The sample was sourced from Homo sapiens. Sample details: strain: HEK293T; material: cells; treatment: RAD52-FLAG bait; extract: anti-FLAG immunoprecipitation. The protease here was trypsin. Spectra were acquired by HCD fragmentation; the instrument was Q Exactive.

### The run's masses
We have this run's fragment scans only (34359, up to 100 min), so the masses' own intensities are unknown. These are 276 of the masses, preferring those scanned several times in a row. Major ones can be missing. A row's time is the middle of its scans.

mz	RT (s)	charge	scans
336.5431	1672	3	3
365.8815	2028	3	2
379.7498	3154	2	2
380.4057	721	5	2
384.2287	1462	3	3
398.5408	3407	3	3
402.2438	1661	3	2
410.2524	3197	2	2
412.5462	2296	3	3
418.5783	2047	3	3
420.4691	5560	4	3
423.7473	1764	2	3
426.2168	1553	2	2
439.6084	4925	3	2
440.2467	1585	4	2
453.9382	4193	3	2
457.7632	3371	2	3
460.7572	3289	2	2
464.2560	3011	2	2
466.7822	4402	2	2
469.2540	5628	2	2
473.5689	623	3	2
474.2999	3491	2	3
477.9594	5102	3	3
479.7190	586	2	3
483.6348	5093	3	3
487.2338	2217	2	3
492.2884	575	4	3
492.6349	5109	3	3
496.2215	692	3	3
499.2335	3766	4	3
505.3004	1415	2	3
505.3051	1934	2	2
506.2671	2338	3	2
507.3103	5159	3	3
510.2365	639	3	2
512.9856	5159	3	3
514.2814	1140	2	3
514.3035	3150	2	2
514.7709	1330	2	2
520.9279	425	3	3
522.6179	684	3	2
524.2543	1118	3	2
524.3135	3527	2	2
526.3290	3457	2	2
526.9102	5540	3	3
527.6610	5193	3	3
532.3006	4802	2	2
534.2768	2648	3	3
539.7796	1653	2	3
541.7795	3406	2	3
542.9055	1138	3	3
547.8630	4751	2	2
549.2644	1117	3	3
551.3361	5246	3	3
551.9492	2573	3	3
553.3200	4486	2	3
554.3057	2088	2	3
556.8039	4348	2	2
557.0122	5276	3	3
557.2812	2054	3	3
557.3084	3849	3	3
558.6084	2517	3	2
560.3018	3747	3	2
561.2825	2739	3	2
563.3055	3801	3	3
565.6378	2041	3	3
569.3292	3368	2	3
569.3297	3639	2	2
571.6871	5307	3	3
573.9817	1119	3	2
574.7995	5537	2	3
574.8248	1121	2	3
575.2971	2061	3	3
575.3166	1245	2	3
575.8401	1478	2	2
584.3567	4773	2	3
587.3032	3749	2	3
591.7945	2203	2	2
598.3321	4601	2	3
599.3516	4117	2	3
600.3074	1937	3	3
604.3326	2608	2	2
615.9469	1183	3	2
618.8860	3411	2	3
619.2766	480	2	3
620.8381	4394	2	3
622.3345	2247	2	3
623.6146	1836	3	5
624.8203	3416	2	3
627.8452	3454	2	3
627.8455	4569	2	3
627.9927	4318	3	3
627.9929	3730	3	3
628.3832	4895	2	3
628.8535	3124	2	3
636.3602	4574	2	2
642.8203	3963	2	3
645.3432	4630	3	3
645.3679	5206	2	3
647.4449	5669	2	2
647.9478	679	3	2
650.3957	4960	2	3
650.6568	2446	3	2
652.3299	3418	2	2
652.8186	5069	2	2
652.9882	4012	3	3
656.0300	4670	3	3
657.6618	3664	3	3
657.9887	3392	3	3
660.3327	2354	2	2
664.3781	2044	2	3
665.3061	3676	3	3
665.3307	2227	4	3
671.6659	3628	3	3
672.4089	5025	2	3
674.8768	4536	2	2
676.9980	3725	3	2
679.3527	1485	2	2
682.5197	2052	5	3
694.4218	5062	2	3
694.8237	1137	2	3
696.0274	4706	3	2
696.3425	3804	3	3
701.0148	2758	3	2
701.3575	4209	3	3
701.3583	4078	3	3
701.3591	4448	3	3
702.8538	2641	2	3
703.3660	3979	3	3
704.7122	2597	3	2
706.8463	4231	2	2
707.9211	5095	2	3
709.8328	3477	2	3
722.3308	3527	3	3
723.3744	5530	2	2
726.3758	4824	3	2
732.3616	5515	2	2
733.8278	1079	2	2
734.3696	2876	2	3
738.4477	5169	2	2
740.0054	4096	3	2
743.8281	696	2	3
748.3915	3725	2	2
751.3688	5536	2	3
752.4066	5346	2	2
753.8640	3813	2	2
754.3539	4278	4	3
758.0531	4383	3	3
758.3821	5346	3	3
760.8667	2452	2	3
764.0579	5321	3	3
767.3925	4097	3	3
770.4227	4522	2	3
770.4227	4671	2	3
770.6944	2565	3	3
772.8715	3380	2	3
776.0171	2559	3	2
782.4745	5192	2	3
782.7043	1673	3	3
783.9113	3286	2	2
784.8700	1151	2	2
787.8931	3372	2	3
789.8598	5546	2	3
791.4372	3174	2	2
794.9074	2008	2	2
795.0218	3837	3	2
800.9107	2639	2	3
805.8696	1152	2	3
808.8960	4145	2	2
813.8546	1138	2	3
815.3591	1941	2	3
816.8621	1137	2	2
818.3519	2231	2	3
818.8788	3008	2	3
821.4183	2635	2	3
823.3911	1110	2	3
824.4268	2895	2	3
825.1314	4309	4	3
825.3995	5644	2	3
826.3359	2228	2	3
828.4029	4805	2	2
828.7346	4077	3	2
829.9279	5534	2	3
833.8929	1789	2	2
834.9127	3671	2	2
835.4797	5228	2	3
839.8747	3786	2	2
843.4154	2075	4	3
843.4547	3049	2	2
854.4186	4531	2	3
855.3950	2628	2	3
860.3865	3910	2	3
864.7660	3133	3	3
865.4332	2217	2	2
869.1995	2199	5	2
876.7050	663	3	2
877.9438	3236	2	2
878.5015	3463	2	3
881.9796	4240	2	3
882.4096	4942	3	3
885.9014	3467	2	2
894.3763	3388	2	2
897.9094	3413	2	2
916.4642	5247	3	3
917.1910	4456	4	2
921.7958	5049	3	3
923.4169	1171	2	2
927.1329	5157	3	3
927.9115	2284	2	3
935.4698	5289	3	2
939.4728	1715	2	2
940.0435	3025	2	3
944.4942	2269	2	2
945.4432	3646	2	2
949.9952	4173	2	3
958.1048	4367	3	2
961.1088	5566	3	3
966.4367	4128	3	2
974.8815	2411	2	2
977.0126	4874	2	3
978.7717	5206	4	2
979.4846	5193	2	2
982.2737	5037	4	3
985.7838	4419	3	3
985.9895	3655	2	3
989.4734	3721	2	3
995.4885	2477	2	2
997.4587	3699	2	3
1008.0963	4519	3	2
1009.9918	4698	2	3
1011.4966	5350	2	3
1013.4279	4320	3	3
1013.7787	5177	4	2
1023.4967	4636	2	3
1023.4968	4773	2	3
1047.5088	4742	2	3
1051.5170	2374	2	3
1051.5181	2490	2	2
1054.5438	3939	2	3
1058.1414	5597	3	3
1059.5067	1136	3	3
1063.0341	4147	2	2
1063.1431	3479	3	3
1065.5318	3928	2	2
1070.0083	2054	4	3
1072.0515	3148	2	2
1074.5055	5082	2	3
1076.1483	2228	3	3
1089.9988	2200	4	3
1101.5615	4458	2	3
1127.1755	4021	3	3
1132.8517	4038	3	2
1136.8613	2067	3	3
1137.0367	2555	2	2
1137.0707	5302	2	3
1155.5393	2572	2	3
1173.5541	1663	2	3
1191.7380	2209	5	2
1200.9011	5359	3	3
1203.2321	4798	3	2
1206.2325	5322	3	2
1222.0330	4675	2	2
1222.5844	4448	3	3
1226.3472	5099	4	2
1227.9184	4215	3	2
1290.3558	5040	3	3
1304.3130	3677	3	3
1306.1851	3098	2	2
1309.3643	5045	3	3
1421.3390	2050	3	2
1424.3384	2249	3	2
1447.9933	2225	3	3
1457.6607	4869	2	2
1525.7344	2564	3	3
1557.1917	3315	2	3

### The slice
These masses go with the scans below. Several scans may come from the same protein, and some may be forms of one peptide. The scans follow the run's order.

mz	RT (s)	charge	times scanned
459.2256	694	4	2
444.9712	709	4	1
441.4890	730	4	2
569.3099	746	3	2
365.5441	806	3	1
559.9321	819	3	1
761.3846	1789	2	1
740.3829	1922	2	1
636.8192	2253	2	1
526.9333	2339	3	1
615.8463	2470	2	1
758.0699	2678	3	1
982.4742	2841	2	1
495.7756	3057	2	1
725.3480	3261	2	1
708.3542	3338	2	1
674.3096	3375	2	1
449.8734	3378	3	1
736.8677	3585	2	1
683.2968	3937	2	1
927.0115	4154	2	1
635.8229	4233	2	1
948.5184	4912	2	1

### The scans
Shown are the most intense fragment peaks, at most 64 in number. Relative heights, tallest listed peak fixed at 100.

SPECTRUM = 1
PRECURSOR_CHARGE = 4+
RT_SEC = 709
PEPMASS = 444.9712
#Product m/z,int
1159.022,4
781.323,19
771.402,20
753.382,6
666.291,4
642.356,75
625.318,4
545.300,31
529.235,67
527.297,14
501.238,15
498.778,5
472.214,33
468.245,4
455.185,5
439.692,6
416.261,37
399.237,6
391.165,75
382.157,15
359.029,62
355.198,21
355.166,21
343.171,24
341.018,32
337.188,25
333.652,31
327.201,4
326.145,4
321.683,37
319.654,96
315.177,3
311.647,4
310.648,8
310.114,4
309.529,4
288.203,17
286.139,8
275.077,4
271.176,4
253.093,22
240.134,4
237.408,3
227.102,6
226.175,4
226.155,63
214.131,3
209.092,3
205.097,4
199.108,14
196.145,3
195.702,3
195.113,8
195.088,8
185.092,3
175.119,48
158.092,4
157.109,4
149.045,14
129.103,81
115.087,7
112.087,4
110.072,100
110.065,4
First choice: RGEEGHDPKEPEQLR
Conf.: 0.99
Other possibilities: -
Source protein: Heterogeneous nuclear ribonucleoprotein A3 (HNRNPA3, P51991)
Peak identities:
- y(1), 175.119
- y(2), 288.203
- y(3), 416.261
- y(4), 545.300
- y(5), 642.356
- y(5)^2, 321.683
- y(6), 771.402
- y(8)^2, 498.778
- b(2), 214.131
- b(3), 343.171
- b(4), 472.214
- b(5), 529.235
- b(6), 666.291
- b(6)^2, 333.652
- b(7), 781.323
- b(7)^2, 391.165
- b(8)^2, 439.692
- y(1)-H2O, 157.109
- y(1)-NH3, 158.092
- y(2)-NH3, 271.176
- y(3)-NH3, 399.237
- y(4)-H2O, 527.297
- y(6)-H2O, 753.382
- b(3)-NH3, 326.145
- b(4)-NH3, 455.185
- b(7)-H2O^2, 382.157
- a(3), 315.177
- a(5), 501.238
- internal-GH, 195.088
- internal-EP-CO, 199.108
- internal-EP-H2O, 209.092
- internal-PK, 226.155
- internal-EP, 227.102
- internal-HD, 253.093
- internal-GHD, 310.114
- internal-PKE-H2O, 337.188
- internal-PKE, 355.198
- internal-PEQL, 468.245
- immonium H, 110.072
- immonium R-NH3, 112.087

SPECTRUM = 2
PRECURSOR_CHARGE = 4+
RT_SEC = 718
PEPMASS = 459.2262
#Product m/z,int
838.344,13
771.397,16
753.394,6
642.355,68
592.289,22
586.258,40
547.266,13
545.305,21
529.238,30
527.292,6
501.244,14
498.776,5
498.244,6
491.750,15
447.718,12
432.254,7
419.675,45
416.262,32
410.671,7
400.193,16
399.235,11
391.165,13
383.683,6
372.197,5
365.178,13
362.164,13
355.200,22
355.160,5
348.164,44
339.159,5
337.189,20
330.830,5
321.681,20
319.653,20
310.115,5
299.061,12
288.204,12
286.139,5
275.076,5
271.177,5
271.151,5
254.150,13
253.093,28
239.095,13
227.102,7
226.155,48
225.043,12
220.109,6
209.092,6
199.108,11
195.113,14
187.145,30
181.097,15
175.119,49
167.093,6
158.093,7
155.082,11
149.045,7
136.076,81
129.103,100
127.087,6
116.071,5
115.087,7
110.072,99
Relative to scan 1, the neutral mass is about 57.02 Da heavier. The peaks in common include scan 1's y(1), y(2), y(3), y(4), y(5), y(5)^2, y(6) and y(8)^2. Moved by the same mass, divided by the ion's charge: that scan's b(2) to 271.151, b(3) to 400.193, b(4) to 529.238, b(5) to 586.258, b(6)^2 to 362.164.
First choice: [Carbamidomethyl]-RGEEGHDPKEPEQLR
Conf.: 0.70
Other possibilities: none of these [0.30]
Source protein: Heterogeneous nuclear ribonucleoprotein A3 (HNRNPA3, P51991), if the peptide is right
Peak identities:
- y(1), 175.119
- y(2), 288.204
- y(3), 416.262
- y(4), 545.305
- y(5), 642.355
- y(5)^2, 321.681
- y(6), 771.397
- y(8)^2, 498.776
- b(2), 271.151
- b(3), 400.193
- b(4), 529.238
- b(5), 586.258
- b(6)^2, 362.164
- b(7), 838.344
- b(7)^2, 419.675
- y(1)-NH3, 158.093
- y(2)-NH3, 271.177
- y(3)-NH3, 399.235
- y(4)-H2O, 527.292
- y(6)-H2O, 753.394
- b(7)-H2O^2, 410.671
- a(3), 372.197
- a(4), 501.244
- internal-EP-CO, 199.108
- internal-EP-H2O, 209.092
- internal-PK, 226.155
- internal-EP, 227.102
- internal-HD, 253.093
- internal-GHD, 310.115
- internal-PKE-H2O, 337.189
- internal-PEQ, 355.160
- internal-PKE, 355.200
- immonium H, 110.072

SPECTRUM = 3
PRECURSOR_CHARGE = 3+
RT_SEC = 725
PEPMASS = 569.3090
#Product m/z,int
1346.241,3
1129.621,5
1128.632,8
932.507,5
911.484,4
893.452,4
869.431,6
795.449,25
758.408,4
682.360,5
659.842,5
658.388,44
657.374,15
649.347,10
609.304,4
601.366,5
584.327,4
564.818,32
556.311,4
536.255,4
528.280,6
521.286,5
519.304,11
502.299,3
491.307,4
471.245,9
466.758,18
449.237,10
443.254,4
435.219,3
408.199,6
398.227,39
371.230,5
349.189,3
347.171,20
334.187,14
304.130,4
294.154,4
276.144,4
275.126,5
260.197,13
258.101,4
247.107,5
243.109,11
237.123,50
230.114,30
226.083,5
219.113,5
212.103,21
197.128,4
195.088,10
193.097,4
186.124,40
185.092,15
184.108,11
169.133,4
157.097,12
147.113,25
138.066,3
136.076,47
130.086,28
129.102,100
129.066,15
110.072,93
First choice: GATYGKPVHHGVNQLK
Conf.: 0.99
Other possibilities: -
Source protein: Large ribosomal subunit protein eL15 (RPL15, P61313)
Peak identities:
- y(1), 147.113
- y(2), 260.197
- y(4), 502.299
- y(5), 601.366
- y(6), 658.388
- y(7), 795.449
- y(7)^2, 398.227
- y(8), 932.507
- y(8)^2, 466.758
- y(10), 1128.632
- y(10)^2, 564.818
- y(12)^2, 657.374
- b(2), 129.066
- b(3), 230.114
- b(13)^2, 659.842
- y(1)-H2O, 129.102
- y(1)-NH3, 130.086
- y(3)-NH3, 371.230
- b(3)-H2O, 212.103
- internal-GV, 157.097
- internal-PV-CO, 169.133
- internal-GK, 186.124
- internal-HG, 195.088
- internal-PV, 197.128
- internal-NQ, 243.109
- internal-HH, 275.126
- internal-HGV, 294.154
- internal-PVH, 334.187
- internal-YGK, 349.189
- internal-HGVN, 408.199
- internal-PVHH, 471.245
- immonium H, 110.072
- immonium Y, 136.076

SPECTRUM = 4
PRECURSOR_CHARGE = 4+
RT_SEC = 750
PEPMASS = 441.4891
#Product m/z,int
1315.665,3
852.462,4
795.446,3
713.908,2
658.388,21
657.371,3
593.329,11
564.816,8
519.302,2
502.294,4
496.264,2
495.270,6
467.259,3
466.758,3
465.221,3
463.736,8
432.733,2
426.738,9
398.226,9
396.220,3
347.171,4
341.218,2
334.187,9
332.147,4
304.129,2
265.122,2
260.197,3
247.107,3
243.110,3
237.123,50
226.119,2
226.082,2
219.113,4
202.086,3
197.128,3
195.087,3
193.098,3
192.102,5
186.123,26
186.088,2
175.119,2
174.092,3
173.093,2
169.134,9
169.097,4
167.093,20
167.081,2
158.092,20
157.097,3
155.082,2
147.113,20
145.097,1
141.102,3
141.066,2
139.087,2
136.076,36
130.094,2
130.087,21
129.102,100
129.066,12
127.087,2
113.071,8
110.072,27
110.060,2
First choice: [Carbamidomethyl]-GATYGKPVHHGVNQLK
Conf.: 0.30
Other possibilities: GATYGKPVHH[Carbamidomethyl]GVNQLK [0.20]; GATYGKPVH[Carbamidomethyl]HGVNQLK [0.20]; none of these [0.30]
Source protein: Large ribosomal subunit protein eL15 (RPL15, P61313), if the peptide is right
Peak identities for the leading candidate:
- y(1), 147.113
- y(2), 260.197
- y(4), 502.294
- y(6), 658.388
- y(7), 795.446
- y(7)^2, 398.226
- y(8)^2, 466.758
- y(10)^2, 564.816
- y(12)^2, 657.371
- b(2), 186.088
- y(1)-H2O, 129.102
- y(1)-NH3, 130.087
- a(2), 158.092
- internal-HHG, 332.147
- internal-PVH, 334.187
- immonium H, 110.072
- immonium Y, 136.076

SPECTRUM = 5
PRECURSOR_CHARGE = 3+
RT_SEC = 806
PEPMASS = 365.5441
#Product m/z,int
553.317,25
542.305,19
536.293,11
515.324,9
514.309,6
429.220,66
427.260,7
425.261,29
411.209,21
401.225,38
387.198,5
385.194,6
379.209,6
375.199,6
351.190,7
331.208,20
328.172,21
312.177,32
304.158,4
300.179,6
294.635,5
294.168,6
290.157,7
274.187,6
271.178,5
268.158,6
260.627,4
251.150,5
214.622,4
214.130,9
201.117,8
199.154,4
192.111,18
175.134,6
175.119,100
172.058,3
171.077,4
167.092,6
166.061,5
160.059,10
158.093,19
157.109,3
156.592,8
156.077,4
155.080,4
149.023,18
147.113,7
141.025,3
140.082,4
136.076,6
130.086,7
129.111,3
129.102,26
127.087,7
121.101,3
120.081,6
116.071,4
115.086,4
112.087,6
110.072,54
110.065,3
First choice: [Carbamidomethyl]-RNTLQLHR
Conf.: 0.85
Other possibilities: none of these [0.15]
Source protein: Large ribosomal subunit protein eL15 (RPL15, P61313)
Peak identities:
- y(1), 175.119
- y(2), 312.177
- y(2)^2, 156.592
- y(3), 425.261
- y(4), 553.317
- b(1), 214.130
- b(2), 328.172
- b(3), 429.220
- b(4), 542.305
- y(1)-H2O, 157.109
- y(1)-NH3, 158.093
- y(2)-H2O, 294.168
- y(4)-NH3, 536.293
- b(2)-NH3^2, 156.077
- b(3)-H2O, 411.209
- a(2), 300.179
- a(3), 401.225
- a(4), 514.309
- internal-LH, 251.150
- internal-QLH, 379.209
- immonium H, 110.072
- immonium R-NH3, 112.087

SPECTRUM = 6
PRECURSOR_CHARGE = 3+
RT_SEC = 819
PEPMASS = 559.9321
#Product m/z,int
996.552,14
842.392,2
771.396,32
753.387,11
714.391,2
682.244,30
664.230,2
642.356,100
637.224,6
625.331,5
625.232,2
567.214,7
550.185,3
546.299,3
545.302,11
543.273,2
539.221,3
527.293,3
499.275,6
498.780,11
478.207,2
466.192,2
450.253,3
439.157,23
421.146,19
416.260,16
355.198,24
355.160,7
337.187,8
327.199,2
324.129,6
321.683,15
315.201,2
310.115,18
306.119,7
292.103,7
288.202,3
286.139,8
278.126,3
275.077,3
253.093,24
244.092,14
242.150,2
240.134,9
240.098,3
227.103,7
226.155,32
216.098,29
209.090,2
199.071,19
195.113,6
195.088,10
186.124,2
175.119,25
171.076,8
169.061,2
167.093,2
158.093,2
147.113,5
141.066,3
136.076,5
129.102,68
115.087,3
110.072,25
Relative to scan 1, this peptide measures about 99.08 Da lighter. The peaks in common include that scan's y(1), y(2), y(3), y(4), y(5), y(5)^2, y(6) and y(8)^2. Shifted by that mass: scan 1's b(3) to 244.092 (b(2) here), b(6) to 567.214 (b(5) here), b(7) to 682.244 (b(6) here).
First choice: [Carbamidomethyl]-GEEGHDPKEPEQLR
Conf.: 0.75
Other possibilities: none of these [0.25]
Source protein: Heterogeneous nuclear ribonucleoprotein A3 (HNRNPA3, P51991), if the peptide is right
Peak identities:
- y(1), 175.119
- y(2), 288.202
- y(3), 416.260
- y(4), 545.302
- y(5), 642.356
- y(5)^2, 321.683
- y(6), 771.396
- y(7)^2, 450.253
- y(8), 996.552
- y(8)^2, 498.780
- b(2), 244.092
- b(5), 567.214
- b(6), 682.244
- y(1)-NH3, 158.093
- y(4)-H2O, 527.293
- y(5)-NH3, 625.331
- y(6)-H2O, 753.387
- b(6)-H2O, 664.230
- a(2), 216.098
- a(5), 539.221
- internal-GH-CO, 167.093
- internal-GH, 195.088
- internal-EP-H2O, 209.090
- internal-PK, 226.155
- internal-EP, 227.103
- internal-QL, 242.150
- internal-HD, 253.093
- internal-EGH-H2O, 306.119
- internal-GHD, 310.115
- internal-EGH, 324.129
- internal-PKE-H2O, 337.187
- internal-PEQ, 355.160
- internal-PKE, 355.198
- internal-EGHD, 439.157
- immonium H, 110.072

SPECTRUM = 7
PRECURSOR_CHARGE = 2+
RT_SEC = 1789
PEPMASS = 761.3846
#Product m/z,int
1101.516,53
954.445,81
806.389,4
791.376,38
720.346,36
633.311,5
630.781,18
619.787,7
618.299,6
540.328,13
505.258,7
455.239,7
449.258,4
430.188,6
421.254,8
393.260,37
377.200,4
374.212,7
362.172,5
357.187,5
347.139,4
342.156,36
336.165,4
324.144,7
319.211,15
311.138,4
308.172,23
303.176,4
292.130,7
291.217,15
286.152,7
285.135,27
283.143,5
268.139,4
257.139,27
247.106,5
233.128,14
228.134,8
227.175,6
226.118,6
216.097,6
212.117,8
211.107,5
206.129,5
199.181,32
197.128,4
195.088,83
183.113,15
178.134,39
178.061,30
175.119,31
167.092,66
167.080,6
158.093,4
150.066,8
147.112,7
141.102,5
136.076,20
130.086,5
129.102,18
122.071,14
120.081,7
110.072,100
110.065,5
First choice: IIGHFYASQMAQR
Conf.: 0.99
Other possibilities: -
Source protein: Insulin-like growth factor 2 mRNA-binding protein 1 (IGF2BP1, Q9NZI8)
Peak identities:
- y(1), 175.119
- y(2), 303.176
- y(3), 374.212
- y(4), 505.258
- y(5), 633.311
- y(6), 720.346
- y(7), 791.376
- y(8), 954.445
- y(9), 1101.516
- y(10)^2, 619.787
- b(2), 227.175
- b(4), 421.254
- y(1)-NH3, 158.093
- y(2)-NH3, 286.152
- y(3)-NH3, 357.187
- a(2), 199.181
- a(4), 393.260
- internal-GH-CO, 167.092
- internal-GH, 195.088
- internal-SQ, 216.097
- internal-HF-CO, 257.139
- internal-FY-CO, 283.143
- internal-HF, 285.135
- internal-IGH, 308.172
- internal-FY, 311.138
- internal-GHF, 342.156
- internal-SQM, 347.139
- internal-IGHF, 455.239
- immonium H, 110.072
- immonium F, 120.081
- immonium Y, 136.076

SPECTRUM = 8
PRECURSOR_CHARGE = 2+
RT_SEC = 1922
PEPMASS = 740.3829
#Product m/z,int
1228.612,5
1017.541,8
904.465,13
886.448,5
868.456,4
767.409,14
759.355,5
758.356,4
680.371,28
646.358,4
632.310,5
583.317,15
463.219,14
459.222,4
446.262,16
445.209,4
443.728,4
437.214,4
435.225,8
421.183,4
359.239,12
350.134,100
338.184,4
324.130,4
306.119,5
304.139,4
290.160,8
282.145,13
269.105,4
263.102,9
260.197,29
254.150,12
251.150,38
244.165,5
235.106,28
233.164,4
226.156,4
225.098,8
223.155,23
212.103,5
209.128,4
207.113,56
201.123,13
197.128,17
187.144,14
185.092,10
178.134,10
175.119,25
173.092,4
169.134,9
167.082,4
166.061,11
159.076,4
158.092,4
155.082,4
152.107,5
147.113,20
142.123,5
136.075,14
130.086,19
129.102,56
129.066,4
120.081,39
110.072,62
First choice: SFDLIHSPHGELK
Conf.: 0.99
Other possibilities: -
Source protein: WD repeat-containing protein 3 (WDR3, Q9UNX4)
Peak identities:
- y(1), 147.113
- y(2), 260.197
- y(4), 446.262
- y(5), 583.317
- y(6), 680.371
- y(7), 767.409
- y(8), 904.465
- y(9), 1017.541
- b(2), 235.106
- b(3), 350.134
- b(4), 463.219
- y(1)-H2O, 129.102
- y(1)-NH3, 130.086
- y(8)-H2O, 886.448
- y(8)-H2O^2, 443.728
- b(4)-H2O, 445.209
- a(2), 207.113
- a(4), 435.225
- internal-SP-H2O, 167.082
- internal-SP, 185.092
- internal-IH-CO, 223.155
- internal-HS, 225.098
- internal-IH, 251.150
- internal-FD, 263.102
- internal-HGE-H2O, 306.119
- internal-HGE, 324.130
- internal-IHS, 338.184
- internal-PHGE, 421.183
- internal-HGEL, 437.214
- immonium H, 110.072
- immonium F, 120.081

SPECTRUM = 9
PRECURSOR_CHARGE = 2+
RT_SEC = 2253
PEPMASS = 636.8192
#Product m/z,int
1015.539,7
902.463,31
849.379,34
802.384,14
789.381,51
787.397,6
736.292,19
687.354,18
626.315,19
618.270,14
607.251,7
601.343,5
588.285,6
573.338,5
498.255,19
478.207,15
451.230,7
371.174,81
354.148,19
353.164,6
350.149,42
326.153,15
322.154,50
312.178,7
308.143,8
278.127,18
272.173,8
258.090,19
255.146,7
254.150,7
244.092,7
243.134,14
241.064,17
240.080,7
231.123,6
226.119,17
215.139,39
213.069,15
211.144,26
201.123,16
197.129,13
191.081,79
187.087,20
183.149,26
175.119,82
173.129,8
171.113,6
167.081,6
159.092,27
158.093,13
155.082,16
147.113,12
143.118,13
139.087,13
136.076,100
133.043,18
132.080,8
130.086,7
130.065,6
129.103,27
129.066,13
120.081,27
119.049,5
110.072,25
First choice: C[Carbamidomethyl]PLLYQWHR
Conf.: 0.99
Other possibilities: -
Source protein: LanC-like protein 2 (LANCL2, Q9NS86)
Peak identities:
- y(1), 175.119
- y(2), 312.178
- y(3), 498.255
- y(4), 626.315
- y(5), 789.381
- y(6), 902.463
- y(7), 1015.539
- b(2), 258.090
- b(3), 371.174
- y(1)-NH3, 158.093
- b(2)-H2O, 240.080
- b(3)-H2O, 353.164
- a(1), 133.043
- internal-YQW, 478.207
- immonium H, 110.072
- immonium Y, 136.076
- immonium W, 159.092

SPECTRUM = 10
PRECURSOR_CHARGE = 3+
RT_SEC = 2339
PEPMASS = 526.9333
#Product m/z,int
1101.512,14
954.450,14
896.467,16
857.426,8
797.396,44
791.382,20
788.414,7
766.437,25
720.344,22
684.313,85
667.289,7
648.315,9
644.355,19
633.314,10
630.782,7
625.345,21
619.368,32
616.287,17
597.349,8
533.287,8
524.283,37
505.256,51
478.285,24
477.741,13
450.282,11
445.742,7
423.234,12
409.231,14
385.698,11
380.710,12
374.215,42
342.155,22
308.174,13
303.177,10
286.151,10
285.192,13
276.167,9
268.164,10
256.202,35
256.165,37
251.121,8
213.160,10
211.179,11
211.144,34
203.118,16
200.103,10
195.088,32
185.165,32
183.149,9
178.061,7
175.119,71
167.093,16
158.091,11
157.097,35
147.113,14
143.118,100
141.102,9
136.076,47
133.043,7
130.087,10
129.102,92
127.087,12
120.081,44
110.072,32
Compared with scan 7, this peptide measures about 57.02 Da heavier. The peaks in common include that scan's y(2), y(3), y(4), y(5), y(6), y(7), y(8) and y(9).
First choice: [Carbamidomethyl]-IIGHFYASQMAQR
Conf.: 0.60
Other possibilities: IIGH[Carbamidomethyl]FYASQMAQR [0.10]; none of these [0.30]
Source protein: Insulin-like growth factor 2 mRNA-binding protein 1 (IGF2BP1, Q9NZI8), if the peptide is right
Peak identities for the leading candidate:
- y(1), 175.119
- y(2), 303.177
- y(3), 374.215
- y(4), 505.256
- y(5), 633.314
- y(6), 720.344
- y(7), 791.382
- y(8), 954.450
- y(9), 1101.512
- b(5), 625.345
- b(6), 788.414
- y(1)-NH3, 158.091
- y(2)-NH3, 286.151
- y(5)-NH3, 616.287
- b(6)-H2O^2, 385.698
- a(1), 143.118
- a(2), 256.202
- a(5), 597.349
- internal-GH-CO, 167.093
- internal-GH, 195.088
- internal-AQ, 200.103
- internal-IGH, 308.174
- internal-GHF, 342.155
- immonium H, 110.072
- immonium F, 120.081
- immonium Y, 136.076

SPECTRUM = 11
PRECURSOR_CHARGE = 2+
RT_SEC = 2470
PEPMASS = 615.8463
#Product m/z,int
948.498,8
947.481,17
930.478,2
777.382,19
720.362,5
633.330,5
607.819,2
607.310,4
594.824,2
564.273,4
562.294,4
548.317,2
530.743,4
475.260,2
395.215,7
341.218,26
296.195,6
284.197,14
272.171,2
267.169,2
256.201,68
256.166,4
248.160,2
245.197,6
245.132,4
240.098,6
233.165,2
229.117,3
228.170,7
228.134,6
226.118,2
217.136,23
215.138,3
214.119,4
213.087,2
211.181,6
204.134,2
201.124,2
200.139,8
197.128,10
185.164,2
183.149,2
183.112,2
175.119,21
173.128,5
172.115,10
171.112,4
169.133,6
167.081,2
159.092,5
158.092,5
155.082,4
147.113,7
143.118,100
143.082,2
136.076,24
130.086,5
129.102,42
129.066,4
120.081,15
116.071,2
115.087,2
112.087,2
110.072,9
First choice: [Carbamidomethyl]-LLGLGSASGSVGR
Conf.: 0.85
Other possibilities: none of these [0.15]
Source protein: Multiple myeloma tumor-associated protein 2 (MMTAG2, Q9BU76)
Peak identities:
- y(1), 175.119
- y(5), 475.260
- y(6), 562.294
- y(7), 633.330
- y(8), 720.362
- y(9), 777.382
- y(11), 947.481
- b(1), 171.112
- b(2), 284.197
- b(3), 341.218
- y(1)-NH3, 158.092
- a(1), 143.118
- a(2), 256.201
- internal-GLG, 228.134
- immonium R-NH3, 112.087

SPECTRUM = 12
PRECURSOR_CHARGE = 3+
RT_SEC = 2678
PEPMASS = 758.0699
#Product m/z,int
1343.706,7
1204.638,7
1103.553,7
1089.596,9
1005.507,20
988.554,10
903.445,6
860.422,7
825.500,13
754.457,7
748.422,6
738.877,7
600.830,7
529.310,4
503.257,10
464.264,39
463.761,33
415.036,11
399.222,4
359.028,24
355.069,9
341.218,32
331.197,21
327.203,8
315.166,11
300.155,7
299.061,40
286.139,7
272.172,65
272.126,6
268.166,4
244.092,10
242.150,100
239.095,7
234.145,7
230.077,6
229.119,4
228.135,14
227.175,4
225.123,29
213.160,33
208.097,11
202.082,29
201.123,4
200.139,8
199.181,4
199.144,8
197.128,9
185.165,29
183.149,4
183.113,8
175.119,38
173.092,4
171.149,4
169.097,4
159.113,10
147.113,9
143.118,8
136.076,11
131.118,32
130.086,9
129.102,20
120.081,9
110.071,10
First choice: LQVVLNESNADTYAGRPLPSK
Conf.: 0.99
Other possibilities: -
Source protein: Structural maintenance of chromosomes flexible hinge domain-containing protein 1 (SMCHD1, A6NHR9)
Peak identities:
- y(1), 147.113
- y(2), 234.145
- y(3), 331.197
- y(7), 754.457
- y(8), 825.500
- y(9), 988.554
- y(10), 1089.596
- y(11), 1204.638
- y(14)^2, 738.877
- y(16)^2, 860.422
- b(2), 242.150
- b(3), 341.218
- y(1)-H2O, 129.102
- y(1)-NH3, 130.086
- b(2)-NH3, 225.123
- internal-QVV, 327.203
- immonium Y, 136.076

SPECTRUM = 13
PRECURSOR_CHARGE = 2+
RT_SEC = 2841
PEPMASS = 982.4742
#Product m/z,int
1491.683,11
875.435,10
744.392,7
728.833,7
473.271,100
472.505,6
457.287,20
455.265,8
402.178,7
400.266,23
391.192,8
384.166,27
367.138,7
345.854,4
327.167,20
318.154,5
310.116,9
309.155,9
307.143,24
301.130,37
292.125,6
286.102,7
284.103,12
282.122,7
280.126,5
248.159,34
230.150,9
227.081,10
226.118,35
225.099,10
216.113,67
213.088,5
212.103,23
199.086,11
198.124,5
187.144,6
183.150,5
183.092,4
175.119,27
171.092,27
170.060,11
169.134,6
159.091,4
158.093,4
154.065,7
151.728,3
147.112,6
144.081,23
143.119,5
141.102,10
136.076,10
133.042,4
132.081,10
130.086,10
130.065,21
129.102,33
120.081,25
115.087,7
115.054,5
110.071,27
First choice: [Carbamidomethyl]-WGTLTDC[Carbamidomethyl]VVMRDPQTK
Conf.: 0.35
Other possibilities: none of these [0.65]
Source protein: Heterogeneous nuclear ribonucleoprotein A3 (HNRNPA3, P51991), if the peptide is right
Peak identities:
- y(1), 147.112
- y(2), 248.159
- y(4), 473.271
- y(6), 744.392
- y(7), 875.435
- b(2), 301.130
- b(3), 402.178
- b(12), 1491.683
- y(1)-H2O, 129.102
- y(1)-NH3, 130.086
- y(2)-H2O, 230.150
- y(4)-H2O, 455.265
- b(3)-H2O, 384.166
- a(1), 216.113
- internal-PQT-H2O, 309.155
- internal-PQT, 327.167
- immonium C(cam), 133.042
- immonium W, 159.091

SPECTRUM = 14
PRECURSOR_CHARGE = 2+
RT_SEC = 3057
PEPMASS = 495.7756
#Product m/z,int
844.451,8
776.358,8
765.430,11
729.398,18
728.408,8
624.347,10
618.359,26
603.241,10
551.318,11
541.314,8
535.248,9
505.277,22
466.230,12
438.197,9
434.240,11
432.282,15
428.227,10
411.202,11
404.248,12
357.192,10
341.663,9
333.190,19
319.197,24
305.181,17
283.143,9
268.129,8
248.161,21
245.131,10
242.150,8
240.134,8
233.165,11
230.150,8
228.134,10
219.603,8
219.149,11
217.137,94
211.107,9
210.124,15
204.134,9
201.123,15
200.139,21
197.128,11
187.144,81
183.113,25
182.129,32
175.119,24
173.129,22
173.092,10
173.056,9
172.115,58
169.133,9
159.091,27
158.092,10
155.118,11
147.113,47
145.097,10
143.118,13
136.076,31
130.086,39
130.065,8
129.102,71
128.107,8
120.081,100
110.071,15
First choice: MLQWLATK
Conf.: 0.99
Other possibilities: -
Source protein: Abasic site processing protein HMCES (HMCES, Q96FZ2)
Peak identities:
- y(1), 147.113
- y(2), 248.161
- y(3), 319.197
- y(4), 432.282
- y(5), 618.359
- b(2), 245.131
- b(7), 844.451
- y(1)-H2O, 129.102
- y(1)-NH3, 130.086
- y(2)-H2O, 230.150
- y(6)-H2O, 728.408
- y(6)-NH3, 729.398
- a(2), 217.137
- internal-LQW, 428.227
- internal-LQWL, 541.314
- immonium W, 159.091

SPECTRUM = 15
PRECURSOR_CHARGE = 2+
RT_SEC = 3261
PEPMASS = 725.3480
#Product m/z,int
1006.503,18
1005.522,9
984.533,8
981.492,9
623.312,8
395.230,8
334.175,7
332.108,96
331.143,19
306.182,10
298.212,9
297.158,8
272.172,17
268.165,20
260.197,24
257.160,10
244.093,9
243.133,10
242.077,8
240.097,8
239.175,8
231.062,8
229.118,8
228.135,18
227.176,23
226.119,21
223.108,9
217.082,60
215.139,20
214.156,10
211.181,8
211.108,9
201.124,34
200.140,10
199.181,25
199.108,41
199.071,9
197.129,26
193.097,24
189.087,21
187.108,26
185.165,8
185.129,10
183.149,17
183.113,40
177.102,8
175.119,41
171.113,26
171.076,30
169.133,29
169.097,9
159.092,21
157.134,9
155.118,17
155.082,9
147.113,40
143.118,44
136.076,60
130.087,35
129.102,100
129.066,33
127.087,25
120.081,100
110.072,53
First choice: TDDLSNDVC[Carbamidomethyl]AVLK
Conf.: 0.70
Other possibilities: none of these [0.30]
Source protein: Serine/threonine-protein kinase N2 (PKN2, Q16513), if the peptide is right
Peak identities:
- y(1), 147.113
- y(2), 260.197
- b(2), 217.082
- b(3), 332.108
- y(1)-H2O, 129.102
- y(1)-NH3, 130.087
- b(2)-H2O, 199.071
- a(2), 189.087

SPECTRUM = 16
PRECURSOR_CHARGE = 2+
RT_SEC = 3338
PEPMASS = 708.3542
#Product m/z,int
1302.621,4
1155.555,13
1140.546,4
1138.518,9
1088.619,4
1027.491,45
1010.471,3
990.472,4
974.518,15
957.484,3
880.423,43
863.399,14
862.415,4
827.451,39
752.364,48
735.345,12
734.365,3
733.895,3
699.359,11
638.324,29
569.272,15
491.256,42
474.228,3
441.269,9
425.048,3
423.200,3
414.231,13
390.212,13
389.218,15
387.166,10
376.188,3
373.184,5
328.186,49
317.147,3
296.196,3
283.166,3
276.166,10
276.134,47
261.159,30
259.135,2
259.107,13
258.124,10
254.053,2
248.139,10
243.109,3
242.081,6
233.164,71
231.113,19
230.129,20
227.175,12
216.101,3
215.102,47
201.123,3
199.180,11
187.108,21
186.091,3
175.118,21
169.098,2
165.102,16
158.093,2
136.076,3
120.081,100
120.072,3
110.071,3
First choice: IFQFQNFTNTR
Conf.: 0.99
Other possibilities: -
Source protein: Pre-rRNA-processing protein TSR1 homolog (TSR1, Q2NL82)
Peak identities:
- y(1), 175.118
- y(2), 276.166
- y(3), 390.212
- y(4), 491.256
- y(5), 638.324
- y(6), 752.364
- y(7), 880.423
- y(8), 1027.491
- y(9), 1155.555
- y(10), 1302.621
- b(2), 261.159
- b(3), 389.218
- b(9), 1140.546
- y(1)-NH3, 158.093
- y(3)-NH3, 373.184
- y(4)-NH3, 474.228
- y(6)-H2O, 734.365
- y(6)-NH3, 735.345
- y(7)-H2O, 862.415
- y(7)-NH3, 863.399
- y(8)-NH3, 1010.471
- y(9)-NH3, 1138.518
- y(9)-H2O^2, 569.272
- a(2), 233.164
- prec-H2O^2, 699.359
- internal-QN, 243.109
- internal-FQ-CO, 248.139
- internal-FQ, 276.134
- internal-TNT, 317.147
- internal-FQF, 423.200
- immonium F, 120.081

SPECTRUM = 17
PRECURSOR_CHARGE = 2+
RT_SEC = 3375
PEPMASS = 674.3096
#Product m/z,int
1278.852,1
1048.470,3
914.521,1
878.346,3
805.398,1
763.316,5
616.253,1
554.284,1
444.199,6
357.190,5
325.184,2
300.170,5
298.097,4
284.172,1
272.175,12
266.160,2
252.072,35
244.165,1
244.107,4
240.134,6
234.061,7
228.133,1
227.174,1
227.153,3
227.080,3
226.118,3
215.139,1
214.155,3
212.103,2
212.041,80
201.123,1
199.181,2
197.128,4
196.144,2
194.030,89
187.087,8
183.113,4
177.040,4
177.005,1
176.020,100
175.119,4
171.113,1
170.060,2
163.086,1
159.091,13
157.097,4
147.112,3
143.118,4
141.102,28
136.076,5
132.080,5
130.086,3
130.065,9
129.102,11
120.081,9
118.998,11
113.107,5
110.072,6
First choice: IWGLDFGDC[Carbamidomethyl]HK
Conf.: 0.90
Other possibilities: -
Source protein: WD repeat-containing protein 3 (WDR3, Q9UNX4)
Peak identities:
- y(1), 147.112
- y(2), 284.172
- y(3), 444.199
- y(5), 616.253
- y(6), 763.316
- y(7), 878.346
- b(2), 300.170
- b(3), 357.190
- y(1)-H2O, 129.102
- y(1)-NH3, 130.086
- y(2)-H2O, 266.160
- a(2), 272.175
- immonium H, 110.072
- immonium F, 120.081
- immonium W, 159.091

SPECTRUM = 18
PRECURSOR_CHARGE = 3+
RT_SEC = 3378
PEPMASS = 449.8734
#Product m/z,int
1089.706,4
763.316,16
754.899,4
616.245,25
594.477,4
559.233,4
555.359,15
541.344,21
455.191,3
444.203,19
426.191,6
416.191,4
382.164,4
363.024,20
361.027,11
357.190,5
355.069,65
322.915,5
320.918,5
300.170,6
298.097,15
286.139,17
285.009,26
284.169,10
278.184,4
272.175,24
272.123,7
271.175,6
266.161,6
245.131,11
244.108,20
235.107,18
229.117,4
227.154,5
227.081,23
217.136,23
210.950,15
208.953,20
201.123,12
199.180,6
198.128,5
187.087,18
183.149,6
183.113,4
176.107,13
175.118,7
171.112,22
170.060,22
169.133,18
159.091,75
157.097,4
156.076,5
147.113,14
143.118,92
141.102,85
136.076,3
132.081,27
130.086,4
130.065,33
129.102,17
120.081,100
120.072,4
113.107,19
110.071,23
The same neutral mass as scan 17, in a different charge state and at about the same time. The peaks in common include scan 17's b(2), b(3), y(1), y(2), y(3), y(5) and y(6).
First choice: IWGLDFGDC[Carbamidomethyl]HK
Conf.: 0.90
Other possibilities: -
Source protein: WD repeat-containing protein 3 (WDR3, Q9UNX4)
Peak identities:
- y(1), 147.113
- y(2), 284.169
- y(3), 444.203
- y(4), 559.233
- y(5), 616.245
- y(6), 763.316
- y(6)^2, 382.164
- b(2), 300.170
- b(3), 357.190
- y(1)-H2O, 129.102
- y(1)-NH3, 130.086
- y(2)-H2O, 266.161
- y(3)-H2O, 426.191
- a(2), 272.175
- internal-GLD, 286.139
- immonium H, 110.071
- immonium F, 120.081
- immonium W, 159.091

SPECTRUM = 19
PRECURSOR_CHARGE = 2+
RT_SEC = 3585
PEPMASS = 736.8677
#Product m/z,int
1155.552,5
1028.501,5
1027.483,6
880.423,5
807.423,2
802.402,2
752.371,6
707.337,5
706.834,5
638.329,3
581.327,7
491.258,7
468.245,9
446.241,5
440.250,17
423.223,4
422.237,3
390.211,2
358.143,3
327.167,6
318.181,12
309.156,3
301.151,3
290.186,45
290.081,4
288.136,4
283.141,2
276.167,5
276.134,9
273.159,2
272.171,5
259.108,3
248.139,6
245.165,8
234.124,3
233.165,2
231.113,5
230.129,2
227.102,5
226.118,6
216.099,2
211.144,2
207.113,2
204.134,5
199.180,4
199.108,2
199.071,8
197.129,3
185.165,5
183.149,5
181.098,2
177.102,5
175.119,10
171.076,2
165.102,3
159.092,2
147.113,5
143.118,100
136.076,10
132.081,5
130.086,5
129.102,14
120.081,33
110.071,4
Against scan 16, the neutral mass is about 57.03 Da heavier. Recurring here: that scan's y(2), y(3), y(4), y(5), y(6), y(7), y(8) and y(9). Shifted by that mass: scan 16's b(2) to 318.181, b(3) to 446.241.
First choice: [Carbamidomethyl]-IFQFQNFTNTR
Conf.: 0.70
Other possibilities: none of these [0.30]
Source protein: Pre-rRNA-processing protein TSR1 homolog (TSR1, Q2NL82), if the peptide is right
Peak identities:
- y(1), 175.119
- y(2), 276.167
- y(3), 390.211
- y(4), 491.258
- y(5), 638.329
- y(6), 752.371
- y(7), 880.423
- y(8), 1027.483
- y(9), 1155.552
- b(2), 318.181
- b(3), 446.241
- a(1), 143.118
- a(2), 290.186
- internal-TN, 216.099
- internal-FQ-CO, 248.139
- internal-FQ, 276.134
- immonium F, 120.081

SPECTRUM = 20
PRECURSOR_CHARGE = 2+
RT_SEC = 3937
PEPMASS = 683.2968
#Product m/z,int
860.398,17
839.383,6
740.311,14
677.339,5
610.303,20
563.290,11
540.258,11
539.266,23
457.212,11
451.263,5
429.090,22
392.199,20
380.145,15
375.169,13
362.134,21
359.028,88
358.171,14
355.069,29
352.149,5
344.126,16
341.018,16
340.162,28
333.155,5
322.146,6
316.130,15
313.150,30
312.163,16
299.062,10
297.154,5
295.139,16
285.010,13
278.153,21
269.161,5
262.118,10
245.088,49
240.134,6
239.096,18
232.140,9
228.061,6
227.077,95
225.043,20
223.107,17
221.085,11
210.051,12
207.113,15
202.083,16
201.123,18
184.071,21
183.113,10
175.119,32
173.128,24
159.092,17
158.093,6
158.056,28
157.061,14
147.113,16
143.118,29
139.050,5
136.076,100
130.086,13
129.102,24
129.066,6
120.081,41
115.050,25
First choice: [Acetyl]-SSYFVNSFC[Carbamidomethyl]GR
Conf.: 0.99
Other possibilities: -
Source protein: Homeobox protein Hox-A5 (HOXA5, P20719)
Peak identities:
- y(1), 175.119
- y(2), 232.140
- y(7), 839.383
- b(3), 380.145
- y(1)-NH3, 158.093
- b(3)-H2O, 362.134
- a(3), 352.149
- immonium F, 120.081
- immonium Y, 136.076

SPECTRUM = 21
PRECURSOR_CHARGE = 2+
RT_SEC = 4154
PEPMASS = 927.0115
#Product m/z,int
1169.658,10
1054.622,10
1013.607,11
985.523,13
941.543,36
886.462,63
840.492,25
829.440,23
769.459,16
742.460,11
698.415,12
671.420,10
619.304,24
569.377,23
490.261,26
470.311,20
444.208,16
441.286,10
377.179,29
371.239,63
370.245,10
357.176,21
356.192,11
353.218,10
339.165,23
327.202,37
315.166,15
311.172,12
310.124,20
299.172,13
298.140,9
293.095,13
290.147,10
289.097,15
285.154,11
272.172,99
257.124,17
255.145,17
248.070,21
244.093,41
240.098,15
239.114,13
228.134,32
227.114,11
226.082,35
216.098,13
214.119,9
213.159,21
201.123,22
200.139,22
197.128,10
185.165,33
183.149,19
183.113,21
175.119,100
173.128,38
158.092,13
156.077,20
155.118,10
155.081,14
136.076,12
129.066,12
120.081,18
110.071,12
First choice: TVNELQNLTAAEVVVPR
Conf.: 0.99
Other possibilities: -
Source protein: Insulin-like growth factor 2 mRNA-binding protein 1 (IGF2BP1, Q9NZI8)
Peak identities:
- y(1), 175.119
- y(2), 272.172
- y(3), 371.239
- y(4), 470.311
- y(5), 569.377
- y(6), 698.415
- y(7), 769.459
- y(8), 840.492
- y(9), 941.543
- y(10), 1054.622
- b(2), 201.123
- b(3), 315.166
- b(4), 444.208
- y(1)-NH3, 158.092
- y(2)-NH3, 255.145
- b(2)-H2O, 183.113
- b(3)-NH3, 298.140
- a(2), 173.128
- internal-NEL-H2O, 339.165
- internal-LQN, 356.192
- internal-NEL, 357.176

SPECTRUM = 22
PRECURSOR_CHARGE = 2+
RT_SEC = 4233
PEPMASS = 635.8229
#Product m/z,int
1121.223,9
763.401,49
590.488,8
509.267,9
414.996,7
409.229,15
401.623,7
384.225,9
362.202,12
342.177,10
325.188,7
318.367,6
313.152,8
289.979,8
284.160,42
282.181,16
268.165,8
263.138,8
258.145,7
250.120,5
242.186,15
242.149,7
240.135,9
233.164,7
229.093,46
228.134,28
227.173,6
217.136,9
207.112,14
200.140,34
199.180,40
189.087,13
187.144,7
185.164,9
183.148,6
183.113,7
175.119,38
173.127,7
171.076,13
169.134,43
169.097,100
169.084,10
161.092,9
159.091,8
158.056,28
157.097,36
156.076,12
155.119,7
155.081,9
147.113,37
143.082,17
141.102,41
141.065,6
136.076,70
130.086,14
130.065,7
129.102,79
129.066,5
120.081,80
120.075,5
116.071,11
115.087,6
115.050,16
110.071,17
First choice: no confident match

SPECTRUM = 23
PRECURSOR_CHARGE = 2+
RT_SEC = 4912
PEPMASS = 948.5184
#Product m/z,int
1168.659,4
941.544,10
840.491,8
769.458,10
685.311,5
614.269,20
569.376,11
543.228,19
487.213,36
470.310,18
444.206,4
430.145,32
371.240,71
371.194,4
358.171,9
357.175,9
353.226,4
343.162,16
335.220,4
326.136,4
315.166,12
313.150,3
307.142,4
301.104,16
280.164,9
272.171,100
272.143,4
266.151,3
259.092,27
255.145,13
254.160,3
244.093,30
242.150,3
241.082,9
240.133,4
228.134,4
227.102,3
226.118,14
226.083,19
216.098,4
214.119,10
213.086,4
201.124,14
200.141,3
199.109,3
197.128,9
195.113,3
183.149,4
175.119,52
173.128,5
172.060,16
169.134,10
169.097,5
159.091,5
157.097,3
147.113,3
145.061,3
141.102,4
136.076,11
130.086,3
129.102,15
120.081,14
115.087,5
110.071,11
Compared with scan 21, the neutral mass is about 43.01 Da heavier. The peaks in common include that scan's y(1), y(2), y(3), y(4), y(5), y(7), y(8) and y(9). Shifted by that mass: scan 21's b(3) to 358.171, b(4) to 487.213.
First choice: [Carbamyl]-TVNELQNLTAAEVVVPR
Conf.: 0.90
Other possibilities: -
Source protein: Insulin-like growth factor 2 mRNA-binding protein 1 (IGF2BP1, Q9NZI8)
Peak identities:
- y(1), 175.119
- y(2), 272.171
- y(3), 371.240
- y(4), 470.310
- y(5), 569.376
- y(7), 769.458
- y(8), 840.491
- y(9), 941.544
- y(11), 1168.659
- b(1), 145.061
- b(3), 358.171
- b(4), 487.213
- y(2)-H2O, 254.160
- y(2)-NH3, 255.145
- b(2)-H2O, 226.118
- internal-VP-CO, 169.134
- internal-VP, 197.128
- internal-NL-CO, 200.141
- internal-VN, 214.119
- internal-NE-CO, 216.098
- internal-NE-H2O, 226.083
- internal-NL, 228.134
- internal-LQ, 242.150
- internal-NE, 244.093
- internal-VNE, 343.162
- internal-NEL, 357.175
- internal-ELQ, 371.194

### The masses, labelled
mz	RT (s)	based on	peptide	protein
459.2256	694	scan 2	[Carbamidomethyl]-RGEEGHDPKEPEQLR (uncertain)	HNRNPA3, if the peptide is right
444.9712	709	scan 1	RGEEGHDPKEPEQLR	HNRNPA3
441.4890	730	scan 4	[Carbamidomethyl]-GATYGKPVHHGVNQLK (only a guess)	RPL15, if the peptide is right
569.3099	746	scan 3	GATYGKPVHHGVNQLK	RPL15
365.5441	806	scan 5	[Carbamidomethyl]-RNTLQLHR	RPL15
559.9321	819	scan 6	[Carbamidomethyl]-GEEGHDPKEPEQLR (uncertain)	HNRNPA3, if the peptide is right
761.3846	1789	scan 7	IIGHFYASQMAQR	IGF2BP1
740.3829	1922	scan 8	SFDLIHSPHGELK	WDR3
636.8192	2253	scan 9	C[Carbamidomethyl]PLLYQWHR	LANCL2
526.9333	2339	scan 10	[Carbamidomethyl]-IIGHFYASQMAQR (uncertain)	IGF2BP1, if the peptide is right
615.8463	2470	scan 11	[Carbamidomethyl]-LLGLGSASGSVGR	MMTAG2
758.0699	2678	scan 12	LQVVLNESNADTYAGRPLPSK	SMCHD1
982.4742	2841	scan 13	[Carbamidomethyl]-WGTLTDC[Carbamidomethyl]VVMRDPQTK (only a guess)	HNRNPA3, if the peptide is right
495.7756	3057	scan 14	MLQWLATK	HMCES
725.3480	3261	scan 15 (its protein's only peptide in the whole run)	TDDLSNDVC[Carbamidomethyl]AVLK (uncertain)	PKN2, if the peptide is right (rests on one peptide)
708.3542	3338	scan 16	IFQFQNFTNTR	TSR1
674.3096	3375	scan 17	IWGLDFGDC[Carbamidomethyl]HK	WDR3
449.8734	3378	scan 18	IWGLDFGDC[Carbamidomethyl]HK	WDR3
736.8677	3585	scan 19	[Carbamidomethyl]-IFQFQNFTNTR (uncertain)	TSR1, if the peptide is right
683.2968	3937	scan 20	[Acetyl]-SSYFVNSFC[Carbamidomethyl]GR	HOXA5
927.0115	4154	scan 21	TVNELQNLTAAEVVVPR	IGF2BP1
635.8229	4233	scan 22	unassigned	-
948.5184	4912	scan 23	[Carbamyl]-TVNELQNLTAAEVVVPR	IGF2BP1

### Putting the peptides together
- Scans 3 and 5: 2 peptides of Large ribosomal subunit protein eL15 (RPL15, P61313). These scans cover residues 78-93 and 195-202 of its 204 residues. Scan 4 may belong here too.
- Scans 7, 21 and 23: 2 peptides of Insulin-like growth factor 2 mRNA-binding protein 1 (IGF2BP1, Q9NZI8). These scans cover residues 509-525 and 539-551 of its 577 residues. Scan 10 may belong here too.
- Scans 8, 17 and 18: 2 peptides of WD repeat-containing protein 3 (WDR3, Q9UNX4). These scans cover residues 367-379 and 617-627 of its 943 residues.